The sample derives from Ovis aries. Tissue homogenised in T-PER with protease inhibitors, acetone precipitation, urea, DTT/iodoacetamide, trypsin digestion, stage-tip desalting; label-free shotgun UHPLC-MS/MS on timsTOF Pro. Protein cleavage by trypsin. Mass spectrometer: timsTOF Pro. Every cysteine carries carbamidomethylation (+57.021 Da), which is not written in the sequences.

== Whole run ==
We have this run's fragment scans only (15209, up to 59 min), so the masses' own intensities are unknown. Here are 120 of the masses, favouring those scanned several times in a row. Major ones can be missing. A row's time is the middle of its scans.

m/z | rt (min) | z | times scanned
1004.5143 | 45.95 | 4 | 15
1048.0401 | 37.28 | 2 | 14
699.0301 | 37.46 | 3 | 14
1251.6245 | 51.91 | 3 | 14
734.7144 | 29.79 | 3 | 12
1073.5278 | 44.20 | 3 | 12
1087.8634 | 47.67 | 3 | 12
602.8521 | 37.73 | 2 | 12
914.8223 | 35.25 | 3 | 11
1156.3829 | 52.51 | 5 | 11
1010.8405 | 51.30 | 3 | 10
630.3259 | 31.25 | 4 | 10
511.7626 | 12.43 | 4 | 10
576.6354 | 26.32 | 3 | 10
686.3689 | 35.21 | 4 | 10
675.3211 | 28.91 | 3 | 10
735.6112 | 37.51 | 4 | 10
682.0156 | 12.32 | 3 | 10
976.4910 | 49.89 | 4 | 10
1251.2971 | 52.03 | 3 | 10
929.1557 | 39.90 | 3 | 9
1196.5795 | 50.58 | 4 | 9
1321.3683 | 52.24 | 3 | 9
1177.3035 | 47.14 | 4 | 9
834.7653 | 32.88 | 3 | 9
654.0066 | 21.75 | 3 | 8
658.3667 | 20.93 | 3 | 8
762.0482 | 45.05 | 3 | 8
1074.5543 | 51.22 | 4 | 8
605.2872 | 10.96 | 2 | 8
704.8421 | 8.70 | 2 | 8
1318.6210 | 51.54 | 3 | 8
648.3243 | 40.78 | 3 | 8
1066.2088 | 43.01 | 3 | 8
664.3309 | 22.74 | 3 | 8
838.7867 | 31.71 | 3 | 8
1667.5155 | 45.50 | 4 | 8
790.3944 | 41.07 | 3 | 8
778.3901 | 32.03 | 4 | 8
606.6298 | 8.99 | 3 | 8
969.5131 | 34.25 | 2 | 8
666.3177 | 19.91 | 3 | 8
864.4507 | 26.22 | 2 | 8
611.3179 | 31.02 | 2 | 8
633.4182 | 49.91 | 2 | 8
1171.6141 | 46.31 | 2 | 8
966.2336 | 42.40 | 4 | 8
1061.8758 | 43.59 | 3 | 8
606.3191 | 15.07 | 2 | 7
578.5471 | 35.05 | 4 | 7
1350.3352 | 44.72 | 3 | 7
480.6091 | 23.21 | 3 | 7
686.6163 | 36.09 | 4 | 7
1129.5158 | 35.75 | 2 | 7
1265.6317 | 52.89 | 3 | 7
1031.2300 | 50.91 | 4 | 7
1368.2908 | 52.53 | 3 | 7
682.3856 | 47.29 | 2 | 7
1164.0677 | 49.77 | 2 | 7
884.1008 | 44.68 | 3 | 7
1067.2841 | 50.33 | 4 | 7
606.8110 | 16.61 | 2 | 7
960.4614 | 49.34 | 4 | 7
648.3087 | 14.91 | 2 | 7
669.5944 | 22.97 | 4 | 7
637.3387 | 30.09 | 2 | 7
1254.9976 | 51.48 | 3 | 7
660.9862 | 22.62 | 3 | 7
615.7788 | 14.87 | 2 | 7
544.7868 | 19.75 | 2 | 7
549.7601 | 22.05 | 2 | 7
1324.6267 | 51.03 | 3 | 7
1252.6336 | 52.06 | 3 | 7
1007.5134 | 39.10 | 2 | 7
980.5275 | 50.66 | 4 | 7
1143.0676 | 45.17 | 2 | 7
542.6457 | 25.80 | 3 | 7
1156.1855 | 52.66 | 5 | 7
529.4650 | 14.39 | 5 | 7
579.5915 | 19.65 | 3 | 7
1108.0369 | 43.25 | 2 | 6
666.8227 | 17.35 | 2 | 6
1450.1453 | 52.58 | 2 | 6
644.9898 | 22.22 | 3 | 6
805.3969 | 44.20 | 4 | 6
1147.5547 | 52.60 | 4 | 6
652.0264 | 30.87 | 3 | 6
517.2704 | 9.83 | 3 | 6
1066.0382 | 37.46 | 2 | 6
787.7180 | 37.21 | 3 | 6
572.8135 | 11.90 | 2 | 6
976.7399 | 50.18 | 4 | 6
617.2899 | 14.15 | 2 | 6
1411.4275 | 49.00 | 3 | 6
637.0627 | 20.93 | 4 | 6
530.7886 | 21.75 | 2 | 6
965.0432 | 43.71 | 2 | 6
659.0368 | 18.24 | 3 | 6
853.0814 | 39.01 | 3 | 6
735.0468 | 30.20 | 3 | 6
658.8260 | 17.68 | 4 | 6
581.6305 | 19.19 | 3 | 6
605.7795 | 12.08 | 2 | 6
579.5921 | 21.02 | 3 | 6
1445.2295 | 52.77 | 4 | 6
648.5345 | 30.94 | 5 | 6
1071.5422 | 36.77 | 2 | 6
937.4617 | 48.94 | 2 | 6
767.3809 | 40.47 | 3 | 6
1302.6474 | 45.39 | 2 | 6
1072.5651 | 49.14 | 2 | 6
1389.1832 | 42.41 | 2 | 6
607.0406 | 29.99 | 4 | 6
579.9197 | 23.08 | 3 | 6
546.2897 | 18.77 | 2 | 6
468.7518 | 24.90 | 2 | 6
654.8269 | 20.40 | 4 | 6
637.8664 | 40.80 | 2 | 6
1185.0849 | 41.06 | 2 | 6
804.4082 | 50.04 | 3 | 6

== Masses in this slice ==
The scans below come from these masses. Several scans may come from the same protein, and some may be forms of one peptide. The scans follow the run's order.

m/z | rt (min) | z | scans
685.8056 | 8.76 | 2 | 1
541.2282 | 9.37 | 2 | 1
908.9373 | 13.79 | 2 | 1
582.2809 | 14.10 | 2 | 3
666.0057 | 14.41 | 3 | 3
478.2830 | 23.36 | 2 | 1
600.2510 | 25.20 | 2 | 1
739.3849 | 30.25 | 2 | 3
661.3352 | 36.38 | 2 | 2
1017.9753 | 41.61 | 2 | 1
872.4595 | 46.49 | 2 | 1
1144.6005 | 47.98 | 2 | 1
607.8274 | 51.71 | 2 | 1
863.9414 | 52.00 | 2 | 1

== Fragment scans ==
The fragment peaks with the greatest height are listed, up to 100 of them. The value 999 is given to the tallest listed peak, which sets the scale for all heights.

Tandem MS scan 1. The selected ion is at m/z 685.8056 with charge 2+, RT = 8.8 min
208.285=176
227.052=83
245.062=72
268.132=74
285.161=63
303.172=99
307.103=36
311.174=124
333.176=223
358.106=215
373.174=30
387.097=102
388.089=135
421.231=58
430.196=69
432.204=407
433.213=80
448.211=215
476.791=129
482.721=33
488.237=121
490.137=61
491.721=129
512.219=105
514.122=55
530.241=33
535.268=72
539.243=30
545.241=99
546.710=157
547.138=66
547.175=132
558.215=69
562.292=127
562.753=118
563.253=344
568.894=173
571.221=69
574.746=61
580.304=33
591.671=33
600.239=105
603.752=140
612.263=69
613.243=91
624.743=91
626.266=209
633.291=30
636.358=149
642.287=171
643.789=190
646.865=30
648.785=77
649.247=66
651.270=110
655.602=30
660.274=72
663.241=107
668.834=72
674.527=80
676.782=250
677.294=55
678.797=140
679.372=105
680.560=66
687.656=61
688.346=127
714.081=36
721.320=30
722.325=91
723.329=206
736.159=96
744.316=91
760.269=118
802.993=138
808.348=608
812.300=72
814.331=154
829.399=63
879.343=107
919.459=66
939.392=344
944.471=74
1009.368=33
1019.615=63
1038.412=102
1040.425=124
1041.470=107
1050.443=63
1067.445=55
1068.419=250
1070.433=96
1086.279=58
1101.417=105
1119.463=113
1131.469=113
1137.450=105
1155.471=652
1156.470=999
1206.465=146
Putative peptide: SKSEMSCIDGEK
Confidence in the match: fairly confident
What each peak is:
b3-H2O+: 285.161
b3+: 303.172
y3+: 333.176
y4-H2O+: 430.196
b4+: 432.204
y4+: 448.211
b5-H2O+: 545.241
b5+: 563.253
b11-H2O++: 603.752
y11-H2O++: 633.291
y11++: 642.287
precursor-H2O++: 676.782
precursor-NH3++: 677.294
y6+: 721.320
y7+: 808.348
y8+: 939.392
b9+: 1038.412
y9-H2O+: 1050.443
y9+: 1068.419
y10-H2O+: 1137.450
y10+: 1155.471
b11-H2O+: 1206.465

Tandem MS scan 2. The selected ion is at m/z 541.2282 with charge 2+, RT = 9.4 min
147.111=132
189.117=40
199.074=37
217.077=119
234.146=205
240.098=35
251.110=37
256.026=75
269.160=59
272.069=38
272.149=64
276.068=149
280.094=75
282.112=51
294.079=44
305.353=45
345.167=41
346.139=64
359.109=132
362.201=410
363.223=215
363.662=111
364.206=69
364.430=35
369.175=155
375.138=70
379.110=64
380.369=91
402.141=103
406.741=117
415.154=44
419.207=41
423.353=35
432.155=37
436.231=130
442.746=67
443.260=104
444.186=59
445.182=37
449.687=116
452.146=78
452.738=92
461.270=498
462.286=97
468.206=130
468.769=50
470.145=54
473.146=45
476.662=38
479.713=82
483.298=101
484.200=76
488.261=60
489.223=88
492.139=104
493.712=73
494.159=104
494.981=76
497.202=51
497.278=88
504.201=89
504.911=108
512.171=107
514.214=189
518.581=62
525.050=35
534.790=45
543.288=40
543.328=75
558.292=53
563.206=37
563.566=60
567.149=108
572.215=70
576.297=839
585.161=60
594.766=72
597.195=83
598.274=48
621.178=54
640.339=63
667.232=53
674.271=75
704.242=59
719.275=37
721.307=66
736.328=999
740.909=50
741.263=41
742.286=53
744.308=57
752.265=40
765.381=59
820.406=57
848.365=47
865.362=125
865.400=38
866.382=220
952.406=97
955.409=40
Putative peptide: [+42.0106]-SSECDVGASK
Confidence in the match: confident
What each peak is:
y1+: 147.111
b2-H2O+: 199.074
y2+: 234.146
y4+: 362.201
internal-CDVG: 432.155
y5-H2O+: 443.260
y5+: 461.270
internal-SECD: 492.139
y6-H2O+: 558.292
y6+: 576.297
b5+: 621.178
y7+: 736.328
y8+: 865.362
y9+: 952.406

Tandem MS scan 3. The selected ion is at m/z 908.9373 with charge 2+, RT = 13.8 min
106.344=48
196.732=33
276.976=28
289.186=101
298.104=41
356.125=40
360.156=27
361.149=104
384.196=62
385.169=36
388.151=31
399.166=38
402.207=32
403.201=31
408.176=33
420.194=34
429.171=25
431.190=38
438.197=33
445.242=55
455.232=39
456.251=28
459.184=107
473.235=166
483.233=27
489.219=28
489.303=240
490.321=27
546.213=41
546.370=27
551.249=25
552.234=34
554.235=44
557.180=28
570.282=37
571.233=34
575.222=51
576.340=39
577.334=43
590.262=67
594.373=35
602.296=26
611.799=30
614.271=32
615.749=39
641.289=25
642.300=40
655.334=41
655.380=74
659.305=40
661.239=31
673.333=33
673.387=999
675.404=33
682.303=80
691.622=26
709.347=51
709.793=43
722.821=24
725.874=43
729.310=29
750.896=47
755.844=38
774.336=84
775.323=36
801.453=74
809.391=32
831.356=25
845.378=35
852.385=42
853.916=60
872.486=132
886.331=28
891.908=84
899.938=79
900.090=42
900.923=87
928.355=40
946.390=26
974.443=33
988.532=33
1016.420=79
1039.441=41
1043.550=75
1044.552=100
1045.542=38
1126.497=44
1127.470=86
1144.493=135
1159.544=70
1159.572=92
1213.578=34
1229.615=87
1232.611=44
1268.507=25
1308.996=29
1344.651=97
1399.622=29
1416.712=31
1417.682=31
Putative peptide: LSSNADAN[+0.9840]GNAQPSSLAAK
Confidence in the match: confident
What each peak is:
y3+: 289.186
b4-NH3+: 385.169
a5+: 445.242
b5-H2O+: 455.232
b5+: 473.235
y5+: 489.303
b6-NH3+: 571.233
y6+: 576.340
b7-H2O+: 641.289
y7-H2O+: 655.380
b7+: 659.305
y7+: 673.387
b8+: 774.336
y8+: 801.453
b9+: 831.356
y18++: 852.385
y9+: 872.486
precursor-H2O++: 899.938
b10-NH3+: 928.355
b11+: 1016.420
y11+: 1043.550
b12-H2O+: 1126.497
b12-NH3+: 1127.470
b12+: 1144.493
y13+: 1229.615
y14+: 1344.651

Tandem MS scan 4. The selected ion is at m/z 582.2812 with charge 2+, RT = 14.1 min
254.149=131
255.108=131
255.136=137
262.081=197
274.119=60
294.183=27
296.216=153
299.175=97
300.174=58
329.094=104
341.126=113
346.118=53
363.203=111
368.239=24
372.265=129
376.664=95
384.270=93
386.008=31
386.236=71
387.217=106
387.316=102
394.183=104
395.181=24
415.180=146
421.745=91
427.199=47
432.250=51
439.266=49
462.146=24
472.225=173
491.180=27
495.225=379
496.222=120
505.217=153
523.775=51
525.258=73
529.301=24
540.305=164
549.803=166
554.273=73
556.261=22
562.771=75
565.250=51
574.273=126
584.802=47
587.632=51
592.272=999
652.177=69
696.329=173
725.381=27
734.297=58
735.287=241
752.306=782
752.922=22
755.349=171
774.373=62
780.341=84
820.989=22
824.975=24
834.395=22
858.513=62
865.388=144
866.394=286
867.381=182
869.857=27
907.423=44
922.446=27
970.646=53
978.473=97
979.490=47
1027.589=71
Putative peptide: GQLLCPTCSK
Confidence in the match: confident
What each peak is:
b3+: 299.175
y6++: 376.664
y3+: 394.183
internal-LCPT: 472.225
y4+: 495.225
b5-H2O+: 554.273
y5-H2O+: 574.273
y5+: 592.272
y6-H2O+: 734.297
y6-NH3+: 735.287
y6+: 752.306
y7+: 865.388
y8+: 978.473

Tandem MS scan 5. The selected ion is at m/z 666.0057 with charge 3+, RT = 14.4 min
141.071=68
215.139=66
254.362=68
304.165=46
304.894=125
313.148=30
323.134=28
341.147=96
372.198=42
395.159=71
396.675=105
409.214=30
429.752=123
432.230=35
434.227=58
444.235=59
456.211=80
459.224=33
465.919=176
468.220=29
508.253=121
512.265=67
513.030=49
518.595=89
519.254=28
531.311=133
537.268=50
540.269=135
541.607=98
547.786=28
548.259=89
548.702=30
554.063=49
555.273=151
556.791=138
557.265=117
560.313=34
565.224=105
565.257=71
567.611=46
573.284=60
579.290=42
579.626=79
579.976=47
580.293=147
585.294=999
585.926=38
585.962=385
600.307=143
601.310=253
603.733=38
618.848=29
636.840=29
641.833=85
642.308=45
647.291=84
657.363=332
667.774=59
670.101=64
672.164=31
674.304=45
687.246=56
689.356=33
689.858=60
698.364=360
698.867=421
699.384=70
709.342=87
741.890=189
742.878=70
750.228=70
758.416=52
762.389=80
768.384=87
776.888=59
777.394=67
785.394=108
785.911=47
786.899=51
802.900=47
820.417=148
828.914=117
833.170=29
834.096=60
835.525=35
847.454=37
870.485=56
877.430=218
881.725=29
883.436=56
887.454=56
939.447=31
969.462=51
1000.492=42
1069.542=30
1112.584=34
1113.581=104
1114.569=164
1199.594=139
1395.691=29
Putative peptide: EIPSSSPVSPQETPKQER
Confidence in the match: confident
What each peak is:
a2+: 215.139
y2+: 304.165
internal-SPQ: 313.148
b4-H2O+: 409.214
y7++: 444.235
internal-PQET: 456.211
y8++: 508.253
y9-H2O++: 547.786
internal-PSSSPV: 555.273
y9++: 556.791
y4+: 560.313
y16+++: 585.294
y10++: 600.307
y5+: 657.363
y12-H2O++: 689.356
y12-NH3++: 689.858
y12++: 698.364
y12++ M+1: 698.867
y13++: 741.890
y6+: 758.416
y14-NH3++: 776.888
y14-NH3++ M+1: 777.394
y14++: 785.394
y15++: 828.914
y16++: 877.430
y7+: 887.454
y9+: 1112.584
y10+: 1199.594

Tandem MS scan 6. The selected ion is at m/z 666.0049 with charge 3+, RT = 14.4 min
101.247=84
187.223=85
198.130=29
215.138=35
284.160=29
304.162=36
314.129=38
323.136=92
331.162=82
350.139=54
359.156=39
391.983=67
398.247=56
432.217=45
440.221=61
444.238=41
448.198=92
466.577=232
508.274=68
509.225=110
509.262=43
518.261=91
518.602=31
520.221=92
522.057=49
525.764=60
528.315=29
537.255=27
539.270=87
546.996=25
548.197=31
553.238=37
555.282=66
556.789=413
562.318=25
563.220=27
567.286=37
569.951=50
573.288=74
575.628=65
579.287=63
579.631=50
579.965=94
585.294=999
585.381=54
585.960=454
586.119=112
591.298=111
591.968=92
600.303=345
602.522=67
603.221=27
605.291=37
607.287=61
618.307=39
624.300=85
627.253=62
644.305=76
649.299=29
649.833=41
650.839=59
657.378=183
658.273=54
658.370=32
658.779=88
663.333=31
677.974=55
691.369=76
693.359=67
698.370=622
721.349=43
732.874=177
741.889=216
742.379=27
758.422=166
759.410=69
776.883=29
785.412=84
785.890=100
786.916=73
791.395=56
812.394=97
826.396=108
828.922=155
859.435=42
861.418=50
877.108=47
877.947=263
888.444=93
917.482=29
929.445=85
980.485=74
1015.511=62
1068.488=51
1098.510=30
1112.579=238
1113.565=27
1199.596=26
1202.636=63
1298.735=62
The same precursor as scan 5 and at about the same time. The peaks in common include that scan's y9+, y9++, y10+, y10++, y12++, y13++, y14++ and y15++.
Putative peptide: EIPSSSPVSPQETPKQER
Confidence in the match: confident
What each peak is:
a2+: 215.138
internal-SPV: 284.160
y2+: 304.162
internal-QET: 359.156
y3+: 432.217
y7++: 444.238
y8++: 508.274
internal-PSSSPV: 555.282
y9++: 556.789
y10-H2O++: 591.298
y10++: 600.303
y11++: 649.833
y5+: 657.378
y12++: 698.370
y13-H2O++: 732.874
y13++: 741.889
y6+: 758.422
y14-NH3++: 776.883
y14++: 785.412
y15++: 828.922
y8+: 1015.511
y9+: 1112.579
y10+: 1199.596

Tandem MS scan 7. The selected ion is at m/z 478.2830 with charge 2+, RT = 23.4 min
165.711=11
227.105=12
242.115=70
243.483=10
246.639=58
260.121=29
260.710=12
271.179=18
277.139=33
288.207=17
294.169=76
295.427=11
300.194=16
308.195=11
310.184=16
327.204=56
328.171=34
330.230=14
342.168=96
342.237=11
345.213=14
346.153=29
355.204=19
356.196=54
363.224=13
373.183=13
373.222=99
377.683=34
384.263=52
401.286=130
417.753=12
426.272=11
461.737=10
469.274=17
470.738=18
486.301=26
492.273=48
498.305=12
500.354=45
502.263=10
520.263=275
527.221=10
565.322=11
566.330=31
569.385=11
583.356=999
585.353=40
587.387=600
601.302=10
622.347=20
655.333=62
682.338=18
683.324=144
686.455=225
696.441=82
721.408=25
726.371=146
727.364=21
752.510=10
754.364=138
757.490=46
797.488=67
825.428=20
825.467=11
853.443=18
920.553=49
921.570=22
Putative peptide: SATLPLPTR
Confidence in the match: confident
What each peak is:
b3-H2O+: 242.115
b3+: 260.121
internal-PLP: 308.195
b4-H2O+: 355.204
y3-NH3+: 356.196
y3+: 373.222
precursor-H2O++: 469.274
y4+: 486.301
y5-NH3+: 566.330
b6+: 583.356
y6+: 696.441
y7+: 797.488

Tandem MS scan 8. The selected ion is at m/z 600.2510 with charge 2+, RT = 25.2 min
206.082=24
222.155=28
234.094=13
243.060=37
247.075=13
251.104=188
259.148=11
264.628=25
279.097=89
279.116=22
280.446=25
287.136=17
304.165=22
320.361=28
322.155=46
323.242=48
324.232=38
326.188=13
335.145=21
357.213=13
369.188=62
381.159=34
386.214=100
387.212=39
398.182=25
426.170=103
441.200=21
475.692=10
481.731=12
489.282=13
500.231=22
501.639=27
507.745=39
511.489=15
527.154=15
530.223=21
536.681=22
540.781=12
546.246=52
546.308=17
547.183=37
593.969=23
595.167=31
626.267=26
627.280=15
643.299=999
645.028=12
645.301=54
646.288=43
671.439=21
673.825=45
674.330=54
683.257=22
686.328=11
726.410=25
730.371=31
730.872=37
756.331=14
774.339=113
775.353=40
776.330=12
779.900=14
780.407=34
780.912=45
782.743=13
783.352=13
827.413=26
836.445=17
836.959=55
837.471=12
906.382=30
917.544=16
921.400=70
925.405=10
Putative peptide: DYFMPCPNR
Confidence in the match: confident
What each peak is:
a2+: 251.104
b2+: 279.097
internal-FM: 279.116
y5++: 322.155
y3-NH3+: 369.188
y3+: 386.214
b3+: 426.170
y4+: 546.246
y5-NH3+: 626.267
y5+: 643.299
y6+: 774.339
y7+: 921.400

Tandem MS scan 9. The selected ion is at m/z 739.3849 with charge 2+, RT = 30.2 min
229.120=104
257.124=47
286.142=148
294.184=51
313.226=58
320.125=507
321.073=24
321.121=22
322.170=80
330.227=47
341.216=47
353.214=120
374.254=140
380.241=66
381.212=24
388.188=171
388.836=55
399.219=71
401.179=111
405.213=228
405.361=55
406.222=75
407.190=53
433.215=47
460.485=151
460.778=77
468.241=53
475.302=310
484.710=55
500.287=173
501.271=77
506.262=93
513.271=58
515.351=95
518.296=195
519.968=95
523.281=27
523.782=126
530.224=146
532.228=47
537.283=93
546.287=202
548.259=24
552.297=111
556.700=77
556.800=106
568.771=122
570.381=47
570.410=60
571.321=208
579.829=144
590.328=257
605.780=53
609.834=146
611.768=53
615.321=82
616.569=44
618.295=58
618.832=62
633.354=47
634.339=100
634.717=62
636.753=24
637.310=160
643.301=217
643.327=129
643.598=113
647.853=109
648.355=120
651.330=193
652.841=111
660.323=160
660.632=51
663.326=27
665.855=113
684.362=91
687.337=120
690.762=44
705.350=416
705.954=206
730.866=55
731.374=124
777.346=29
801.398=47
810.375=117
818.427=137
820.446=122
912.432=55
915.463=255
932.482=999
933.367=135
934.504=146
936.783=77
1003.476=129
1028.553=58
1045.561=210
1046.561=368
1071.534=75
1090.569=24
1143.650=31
Putative peptide: FGDLLNIDDTAKR
Confidence in the match: confident
What each peak is:
internal-DL: 229.120
internal-GDL: 286.142
b3+: 320.125
internal-LLN: 341.216
y3+: 374.254
a4+: 405.213
b4+: 433.215
y4+: 475.302
a5+: 518.296
y9++: 523.281
b5+: 546.287
y10-NH3++: 571.321
y10++: 579.829
y5+: 590.328
b6-NH3+: 643.301
b12-H2O++: 643.327
b6+: 660.323
y12++: 665.855
y6-H2O+: 687.337
y6+: 705.350
precursor-NH3++: 730.866
y7-NH3+: 801.398
y7+: 818.427
y8-NH3+: 915.463
y8+: 932.482
b9+: 1003.476
y9-NH3+: 1028.553
y9+: 1045.561

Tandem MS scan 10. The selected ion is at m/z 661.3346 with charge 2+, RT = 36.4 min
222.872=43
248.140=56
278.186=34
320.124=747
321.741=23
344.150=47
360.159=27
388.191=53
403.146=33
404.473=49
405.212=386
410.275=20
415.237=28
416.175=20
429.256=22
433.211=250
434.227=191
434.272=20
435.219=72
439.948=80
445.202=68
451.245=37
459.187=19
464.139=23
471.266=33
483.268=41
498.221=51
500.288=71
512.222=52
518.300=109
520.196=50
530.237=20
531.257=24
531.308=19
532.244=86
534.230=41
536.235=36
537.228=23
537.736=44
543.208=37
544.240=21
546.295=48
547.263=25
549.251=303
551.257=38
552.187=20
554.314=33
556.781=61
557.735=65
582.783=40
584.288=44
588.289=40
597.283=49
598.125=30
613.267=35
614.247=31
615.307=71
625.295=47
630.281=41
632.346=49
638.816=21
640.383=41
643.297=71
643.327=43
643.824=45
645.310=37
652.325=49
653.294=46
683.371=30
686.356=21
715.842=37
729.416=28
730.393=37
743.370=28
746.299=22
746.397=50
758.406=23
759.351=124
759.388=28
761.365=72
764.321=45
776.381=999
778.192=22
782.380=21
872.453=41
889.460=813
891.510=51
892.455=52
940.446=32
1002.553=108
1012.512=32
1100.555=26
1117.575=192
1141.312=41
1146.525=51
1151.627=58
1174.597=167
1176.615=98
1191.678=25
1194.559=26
Relative to scan 9, this peptide measures about 156.10 Da lighter. Shared peaks include that scan's b3+, b4+ and b5+. Moved by the same mass: that scan's y5+ to 434.227 (y4+ here), y6+ to 549.251 (y5+ here), y8+ to 776.381 (y7+ here), y9+ to 889.460 (y8+ here).
Putative peptide: FGDLLNIDDTAK
Confidence in the match: confident
What each peak is:
b3+: 320.124
internal-DDTA: 403.146
a4+: 405.212
b4+: 433.211
y4+: 434.227
a5+: 518.300
b5+: 546.295
y5+: 549.251
y6-NH3+: 645.310
precursor-H2O++: 652.325
y7-NH3+: 759.351
y7+: 776.381
y8-NH3+: 872.453
y8+: 889.460
y9+: 1002.553
y10-NH3+: 1100.555
y10+: 1117.575
y11+: 1174.597

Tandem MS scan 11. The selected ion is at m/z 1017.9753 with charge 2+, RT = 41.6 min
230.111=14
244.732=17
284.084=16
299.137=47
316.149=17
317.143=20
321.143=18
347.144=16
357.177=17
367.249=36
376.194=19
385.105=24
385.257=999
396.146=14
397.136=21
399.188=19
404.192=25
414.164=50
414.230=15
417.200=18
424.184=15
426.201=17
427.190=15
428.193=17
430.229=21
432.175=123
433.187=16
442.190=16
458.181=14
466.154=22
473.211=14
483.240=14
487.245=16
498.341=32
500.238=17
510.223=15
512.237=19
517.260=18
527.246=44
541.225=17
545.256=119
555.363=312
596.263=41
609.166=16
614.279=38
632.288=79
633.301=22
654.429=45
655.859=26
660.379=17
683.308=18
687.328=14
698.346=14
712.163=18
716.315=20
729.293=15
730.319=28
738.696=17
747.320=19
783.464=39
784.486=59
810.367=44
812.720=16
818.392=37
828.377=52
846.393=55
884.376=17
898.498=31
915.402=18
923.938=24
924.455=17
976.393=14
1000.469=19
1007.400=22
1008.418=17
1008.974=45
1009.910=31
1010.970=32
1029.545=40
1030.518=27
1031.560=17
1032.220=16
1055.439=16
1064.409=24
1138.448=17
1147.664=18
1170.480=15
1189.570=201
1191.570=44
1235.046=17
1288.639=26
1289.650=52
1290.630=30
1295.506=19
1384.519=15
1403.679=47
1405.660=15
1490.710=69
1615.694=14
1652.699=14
Putative peptide: STQDLSDVCMDEVGIPLR
Confidence in the match: confident
What each peak is:
b3-H2O+: 299.137
internal-DLS: 316.149
b3+: 317.143
internal-QDL: 357.177
y3-H2O+: 367.249
y3+: 385.257
b4-H2O+: 414.164
b4+: 432.175
y4+: 498.341
a5+: 517.260
b5-H2O+: 527.246
b5+: 545.256
y5+: 555.363
b6-H2O+: 614.279
b6+: 632.288
y6+: 654.429
b7-H2O+: 729.293
b7+: 747.320
y7+: 783.464
a8+: 818.392
b8-H2O+: 828.377
b8+: 846.393
y8+: 898.498
y16++: 923.938
precursor-H2O++: 1008.974
y9+: 1029.545
y10+: 1189.570
y11+: 1288.639
y12+: 1403.679
y13+: 1490.710

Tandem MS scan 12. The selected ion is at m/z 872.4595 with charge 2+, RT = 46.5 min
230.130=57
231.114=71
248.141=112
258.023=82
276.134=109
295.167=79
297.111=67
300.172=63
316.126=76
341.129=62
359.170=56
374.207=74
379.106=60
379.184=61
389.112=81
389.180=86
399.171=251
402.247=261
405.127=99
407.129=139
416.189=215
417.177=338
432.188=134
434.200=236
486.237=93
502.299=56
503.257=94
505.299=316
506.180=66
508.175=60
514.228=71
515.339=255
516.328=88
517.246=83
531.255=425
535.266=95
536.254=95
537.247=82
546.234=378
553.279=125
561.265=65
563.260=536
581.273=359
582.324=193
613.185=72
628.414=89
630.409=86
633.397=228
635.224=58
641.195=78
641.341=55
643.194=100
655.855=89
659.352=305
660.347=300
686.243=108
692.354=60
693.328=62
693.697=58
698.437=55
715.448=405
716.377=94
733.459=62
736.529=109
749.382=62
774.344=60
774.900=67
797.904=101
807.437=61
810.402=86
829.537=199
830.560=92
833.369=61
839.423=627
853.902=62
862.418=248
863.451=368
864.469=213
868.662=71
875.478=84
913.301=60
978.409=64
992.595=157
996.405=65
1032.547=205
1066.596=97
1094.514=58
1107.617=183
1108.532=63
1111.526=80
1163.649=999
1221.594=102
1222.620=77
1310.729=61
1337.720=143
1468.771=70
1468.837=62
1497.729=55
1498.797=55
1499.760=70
Putative peptide: QFGTFPGNYVKPLYL
Confidence in the match: confident
What each peak is:
a2+: 248.141
b2+: 276.134
y2+: 295.167
b3-NH3+: 316.126
internal-PLY: 374.207
b4-H2O+: 416.189
b4-NH3+: 417.177
internal-PGNY: 432.188
b4+: 434.200
internal-KPLY: 502.299
y4+: 505.299
internal-PGNYV: 531.255
a5+: 553.279
b5-H2O+: 563.260
b5+: 581.273
y10++: 582.324
y5+: 633.397
y11++: 655.855
internal-PGNYVK: 659.352
y6-NH3+: 715.448
b13-H2O++: 716.377
b14-H2O++: 797.904
precursor-H2O++: 863.451
y9+: 1066.596
b10-NH3+: 1094.514
b10+: 1111.526
y10+: 1163.649
b11-H2O+: 1221.594
y11+: 1310.729
y13+: 1468.771
Another precursor seems to contribute: M[+15.9949]PCTEDYLSLILNR (2+), giving y3+ 402.247, b3+ 405.127, y5+ 628.414, b7+ 913.301

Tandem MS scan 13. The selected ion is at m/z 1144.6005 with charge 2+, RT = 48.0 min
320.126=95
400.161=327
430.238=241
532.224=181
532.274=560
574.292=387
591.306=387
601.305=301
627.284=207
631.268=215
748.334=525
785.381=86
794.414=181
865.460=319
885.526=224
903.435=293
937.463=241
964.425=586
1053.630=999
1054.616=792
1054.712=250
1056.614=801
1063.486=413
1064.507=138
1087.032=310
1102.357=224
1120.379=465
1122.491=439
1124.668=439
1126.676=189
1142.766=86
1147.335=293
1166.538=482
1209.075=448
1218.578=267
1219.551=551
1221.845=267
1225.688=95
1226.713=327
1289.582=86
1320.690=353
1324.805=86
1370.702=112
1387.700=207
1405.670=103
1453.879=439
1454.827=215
Putative peptide: LGFDVSESEVTAPAPAACLILK
Confidence in the match: fairly confident
What each peak is:
internal-GFD: 320.126
b5+: 532.274
b6-H2O+: 601.305
y8+: 885.526
b9+: 964.425
y10+: 1053.630
b10+: 1063.486
y11+: 1124.668
y12+: 1225.688

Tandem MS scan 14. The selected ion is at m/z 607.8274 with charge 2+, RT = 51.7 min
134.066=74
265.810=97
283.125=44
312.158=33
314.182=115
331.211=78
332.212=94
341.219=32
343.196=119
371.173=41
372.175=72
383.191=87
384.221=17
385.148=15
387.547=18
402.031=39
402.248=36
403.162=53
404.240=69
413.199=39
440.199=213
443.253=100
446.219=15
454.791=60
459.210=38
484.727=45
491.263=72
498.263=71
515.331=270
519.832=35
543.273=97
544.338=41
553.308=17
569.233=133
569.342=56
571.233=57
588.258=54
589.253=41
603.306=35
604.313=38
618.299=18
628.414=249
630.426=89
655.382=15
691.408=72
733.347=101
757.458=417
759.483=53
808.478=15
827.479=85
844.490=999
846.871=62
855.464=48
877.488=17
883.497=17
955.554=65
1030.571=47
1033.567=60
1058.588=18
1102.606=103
Putative peptide: [+42.0106]-AAWSELLAGVR
Confidence in the match: confident
What each peak is:
y3-NH3+: 314.182
y3+: 331.211
internal-LAGV: 341.219
b3+: 371.173
y4+: 402.248
internal-WSE: 403.162
b4-H2O+: 440.199
internal-SELL: 443.253
y5+: 515.331
b5-H2O+: 569.233
y6+: 628.414
y7+: 757.458
y8+: 844.490
y9+: 1030.571

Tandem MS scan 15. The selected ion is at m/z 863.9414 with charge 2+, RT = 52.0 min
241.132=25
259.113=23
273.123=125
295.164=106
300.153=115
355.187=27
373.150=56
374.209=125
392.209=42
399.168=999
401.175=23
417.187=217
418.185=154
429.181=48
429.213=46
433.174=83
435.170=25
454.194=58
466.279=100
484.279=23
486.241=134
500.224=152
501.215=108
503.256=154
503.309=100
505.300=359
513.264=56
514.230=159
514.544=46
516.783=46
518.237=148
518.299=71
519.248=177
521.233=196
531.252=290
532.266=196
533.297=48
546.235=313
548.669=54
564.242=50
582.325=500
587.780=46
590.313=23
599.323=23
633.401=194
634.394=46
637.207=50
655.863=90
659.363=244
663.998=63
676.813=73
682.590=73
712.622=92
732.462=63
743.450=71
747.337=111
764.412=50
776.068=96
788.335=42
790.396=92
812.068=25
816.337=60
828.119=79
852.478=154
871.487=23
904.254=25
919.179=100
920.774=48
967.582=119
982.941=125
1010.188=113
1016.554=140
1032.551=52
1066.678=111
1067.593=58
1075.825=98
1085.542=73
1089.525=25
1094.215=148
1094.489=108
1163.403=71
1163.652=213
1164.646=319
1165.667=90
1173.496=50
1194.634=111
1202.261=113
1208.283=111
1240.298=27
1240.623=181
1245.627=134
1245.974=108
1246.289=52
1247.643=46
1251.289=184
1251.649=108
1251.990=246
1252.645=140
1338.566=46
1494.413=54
Compared with scan 12, the neutral mass is about 17.04 Da lighter. Recurring here: scan 12's y2+, y4+, y5+, y10+, y10++ and y11++. Moved by the same mass: scan 12's b5+ to 564.242, b10+ to 1094.489.
Putative peptide: [-17.0265]-QFGTFPGNYVKPLYL
Confidence in the match: confident
What each peak is:
y2+: 295.164
internal-PLY: 374.209
b4-H2O+: 399.168
y4+: 505.300
internal-PGNYV: 531.252
b5-H2O+: 546.235
b5+: 564.242
y10++: 582.325
y5+: 633.401
y11++: 655.863
y6+: 732.462
b10+: 1094.489
y10+: 1163.652

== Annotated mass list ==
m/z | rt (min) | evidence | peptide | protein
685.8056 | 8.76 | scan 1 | SKSEMSCIDGEK | Sorbin and SH3 domain-containing protein 1 (A0A836CSE3)
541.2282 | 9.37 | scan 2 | [+42.0106]-SSECDVGASK | Sorbin and SH3 domain-containing protein 1 (A0A836CSE3)
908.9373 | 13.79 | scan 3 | LSSNADAN[+0.9840]GNAQPSSLAAK | Sorbin and SH3 domain-containing protein 1 (A0A836CSE3)
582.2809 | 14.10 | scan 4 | GQLLCPTCSK | LMCD1
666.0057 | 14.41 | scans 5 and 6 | EIPSSSPVSPQETPKQER | Sorbin and SH3 domain-containing protein 1 (A0A836CSE3)
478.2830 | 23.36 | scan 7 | SATLPLPTR | Sorbin and SH3 domain-containing protein 1 (A0A836CSE3)
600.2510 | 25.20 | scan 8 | DYFMPCPNR | HPX
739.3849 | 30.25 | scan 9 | FGDLLNIDDTAKR | Sorbin and SH3 domain-containing protein 1 (A0A836CSE3)
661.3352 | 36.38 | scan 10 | FGDLLNIDDTAK | Sorbin and SH3 domain-containing protein 1 (A0A836CSE3)
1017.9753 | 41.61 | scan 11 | STQDLSDVCMDEVGIPLR | Sorbin and SH3 domain-containing protein 1 (A0A836CSE3)
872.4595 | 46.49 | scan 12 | QFGTFPGNYVKPLYL | Sorbin and SH3 domain-containing protein 1 (A0A836CSE3)
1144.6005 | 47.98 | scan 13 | LGFDVSESEVTAPAPAACLILK | LHPP
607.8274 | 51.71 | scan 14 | [+42.0106]-AAWSELLAGVR | LHPP
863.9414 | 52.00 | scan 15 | [-17.0265]-QFGTFPGNYVKPLYL | Sorbin and SH3 domain-containing protein 1 (A0A836CSE3)

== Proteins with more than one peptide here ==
- Scans 1, 2, 3, 5, 6, 7, 9, 10, 11, 12 and 15: 9 peptides of Sorbin and SH3 domain-containing protein 1 (JEQ12_011530, A0A836CSE3). These scans cover residues 2-11, 50-67, 74-92, 327-344, 391-402, 407-415, 605-617 and 848-862 of its 862 residues.
- Scans 13 and 14: 2 peptides of Phospholysine phosphohistidine inorganic pyrophosphate phosphatase (LHPP, A0AC11EA58). These scans cover residues 2-12 and 71-92 of its 296 residues.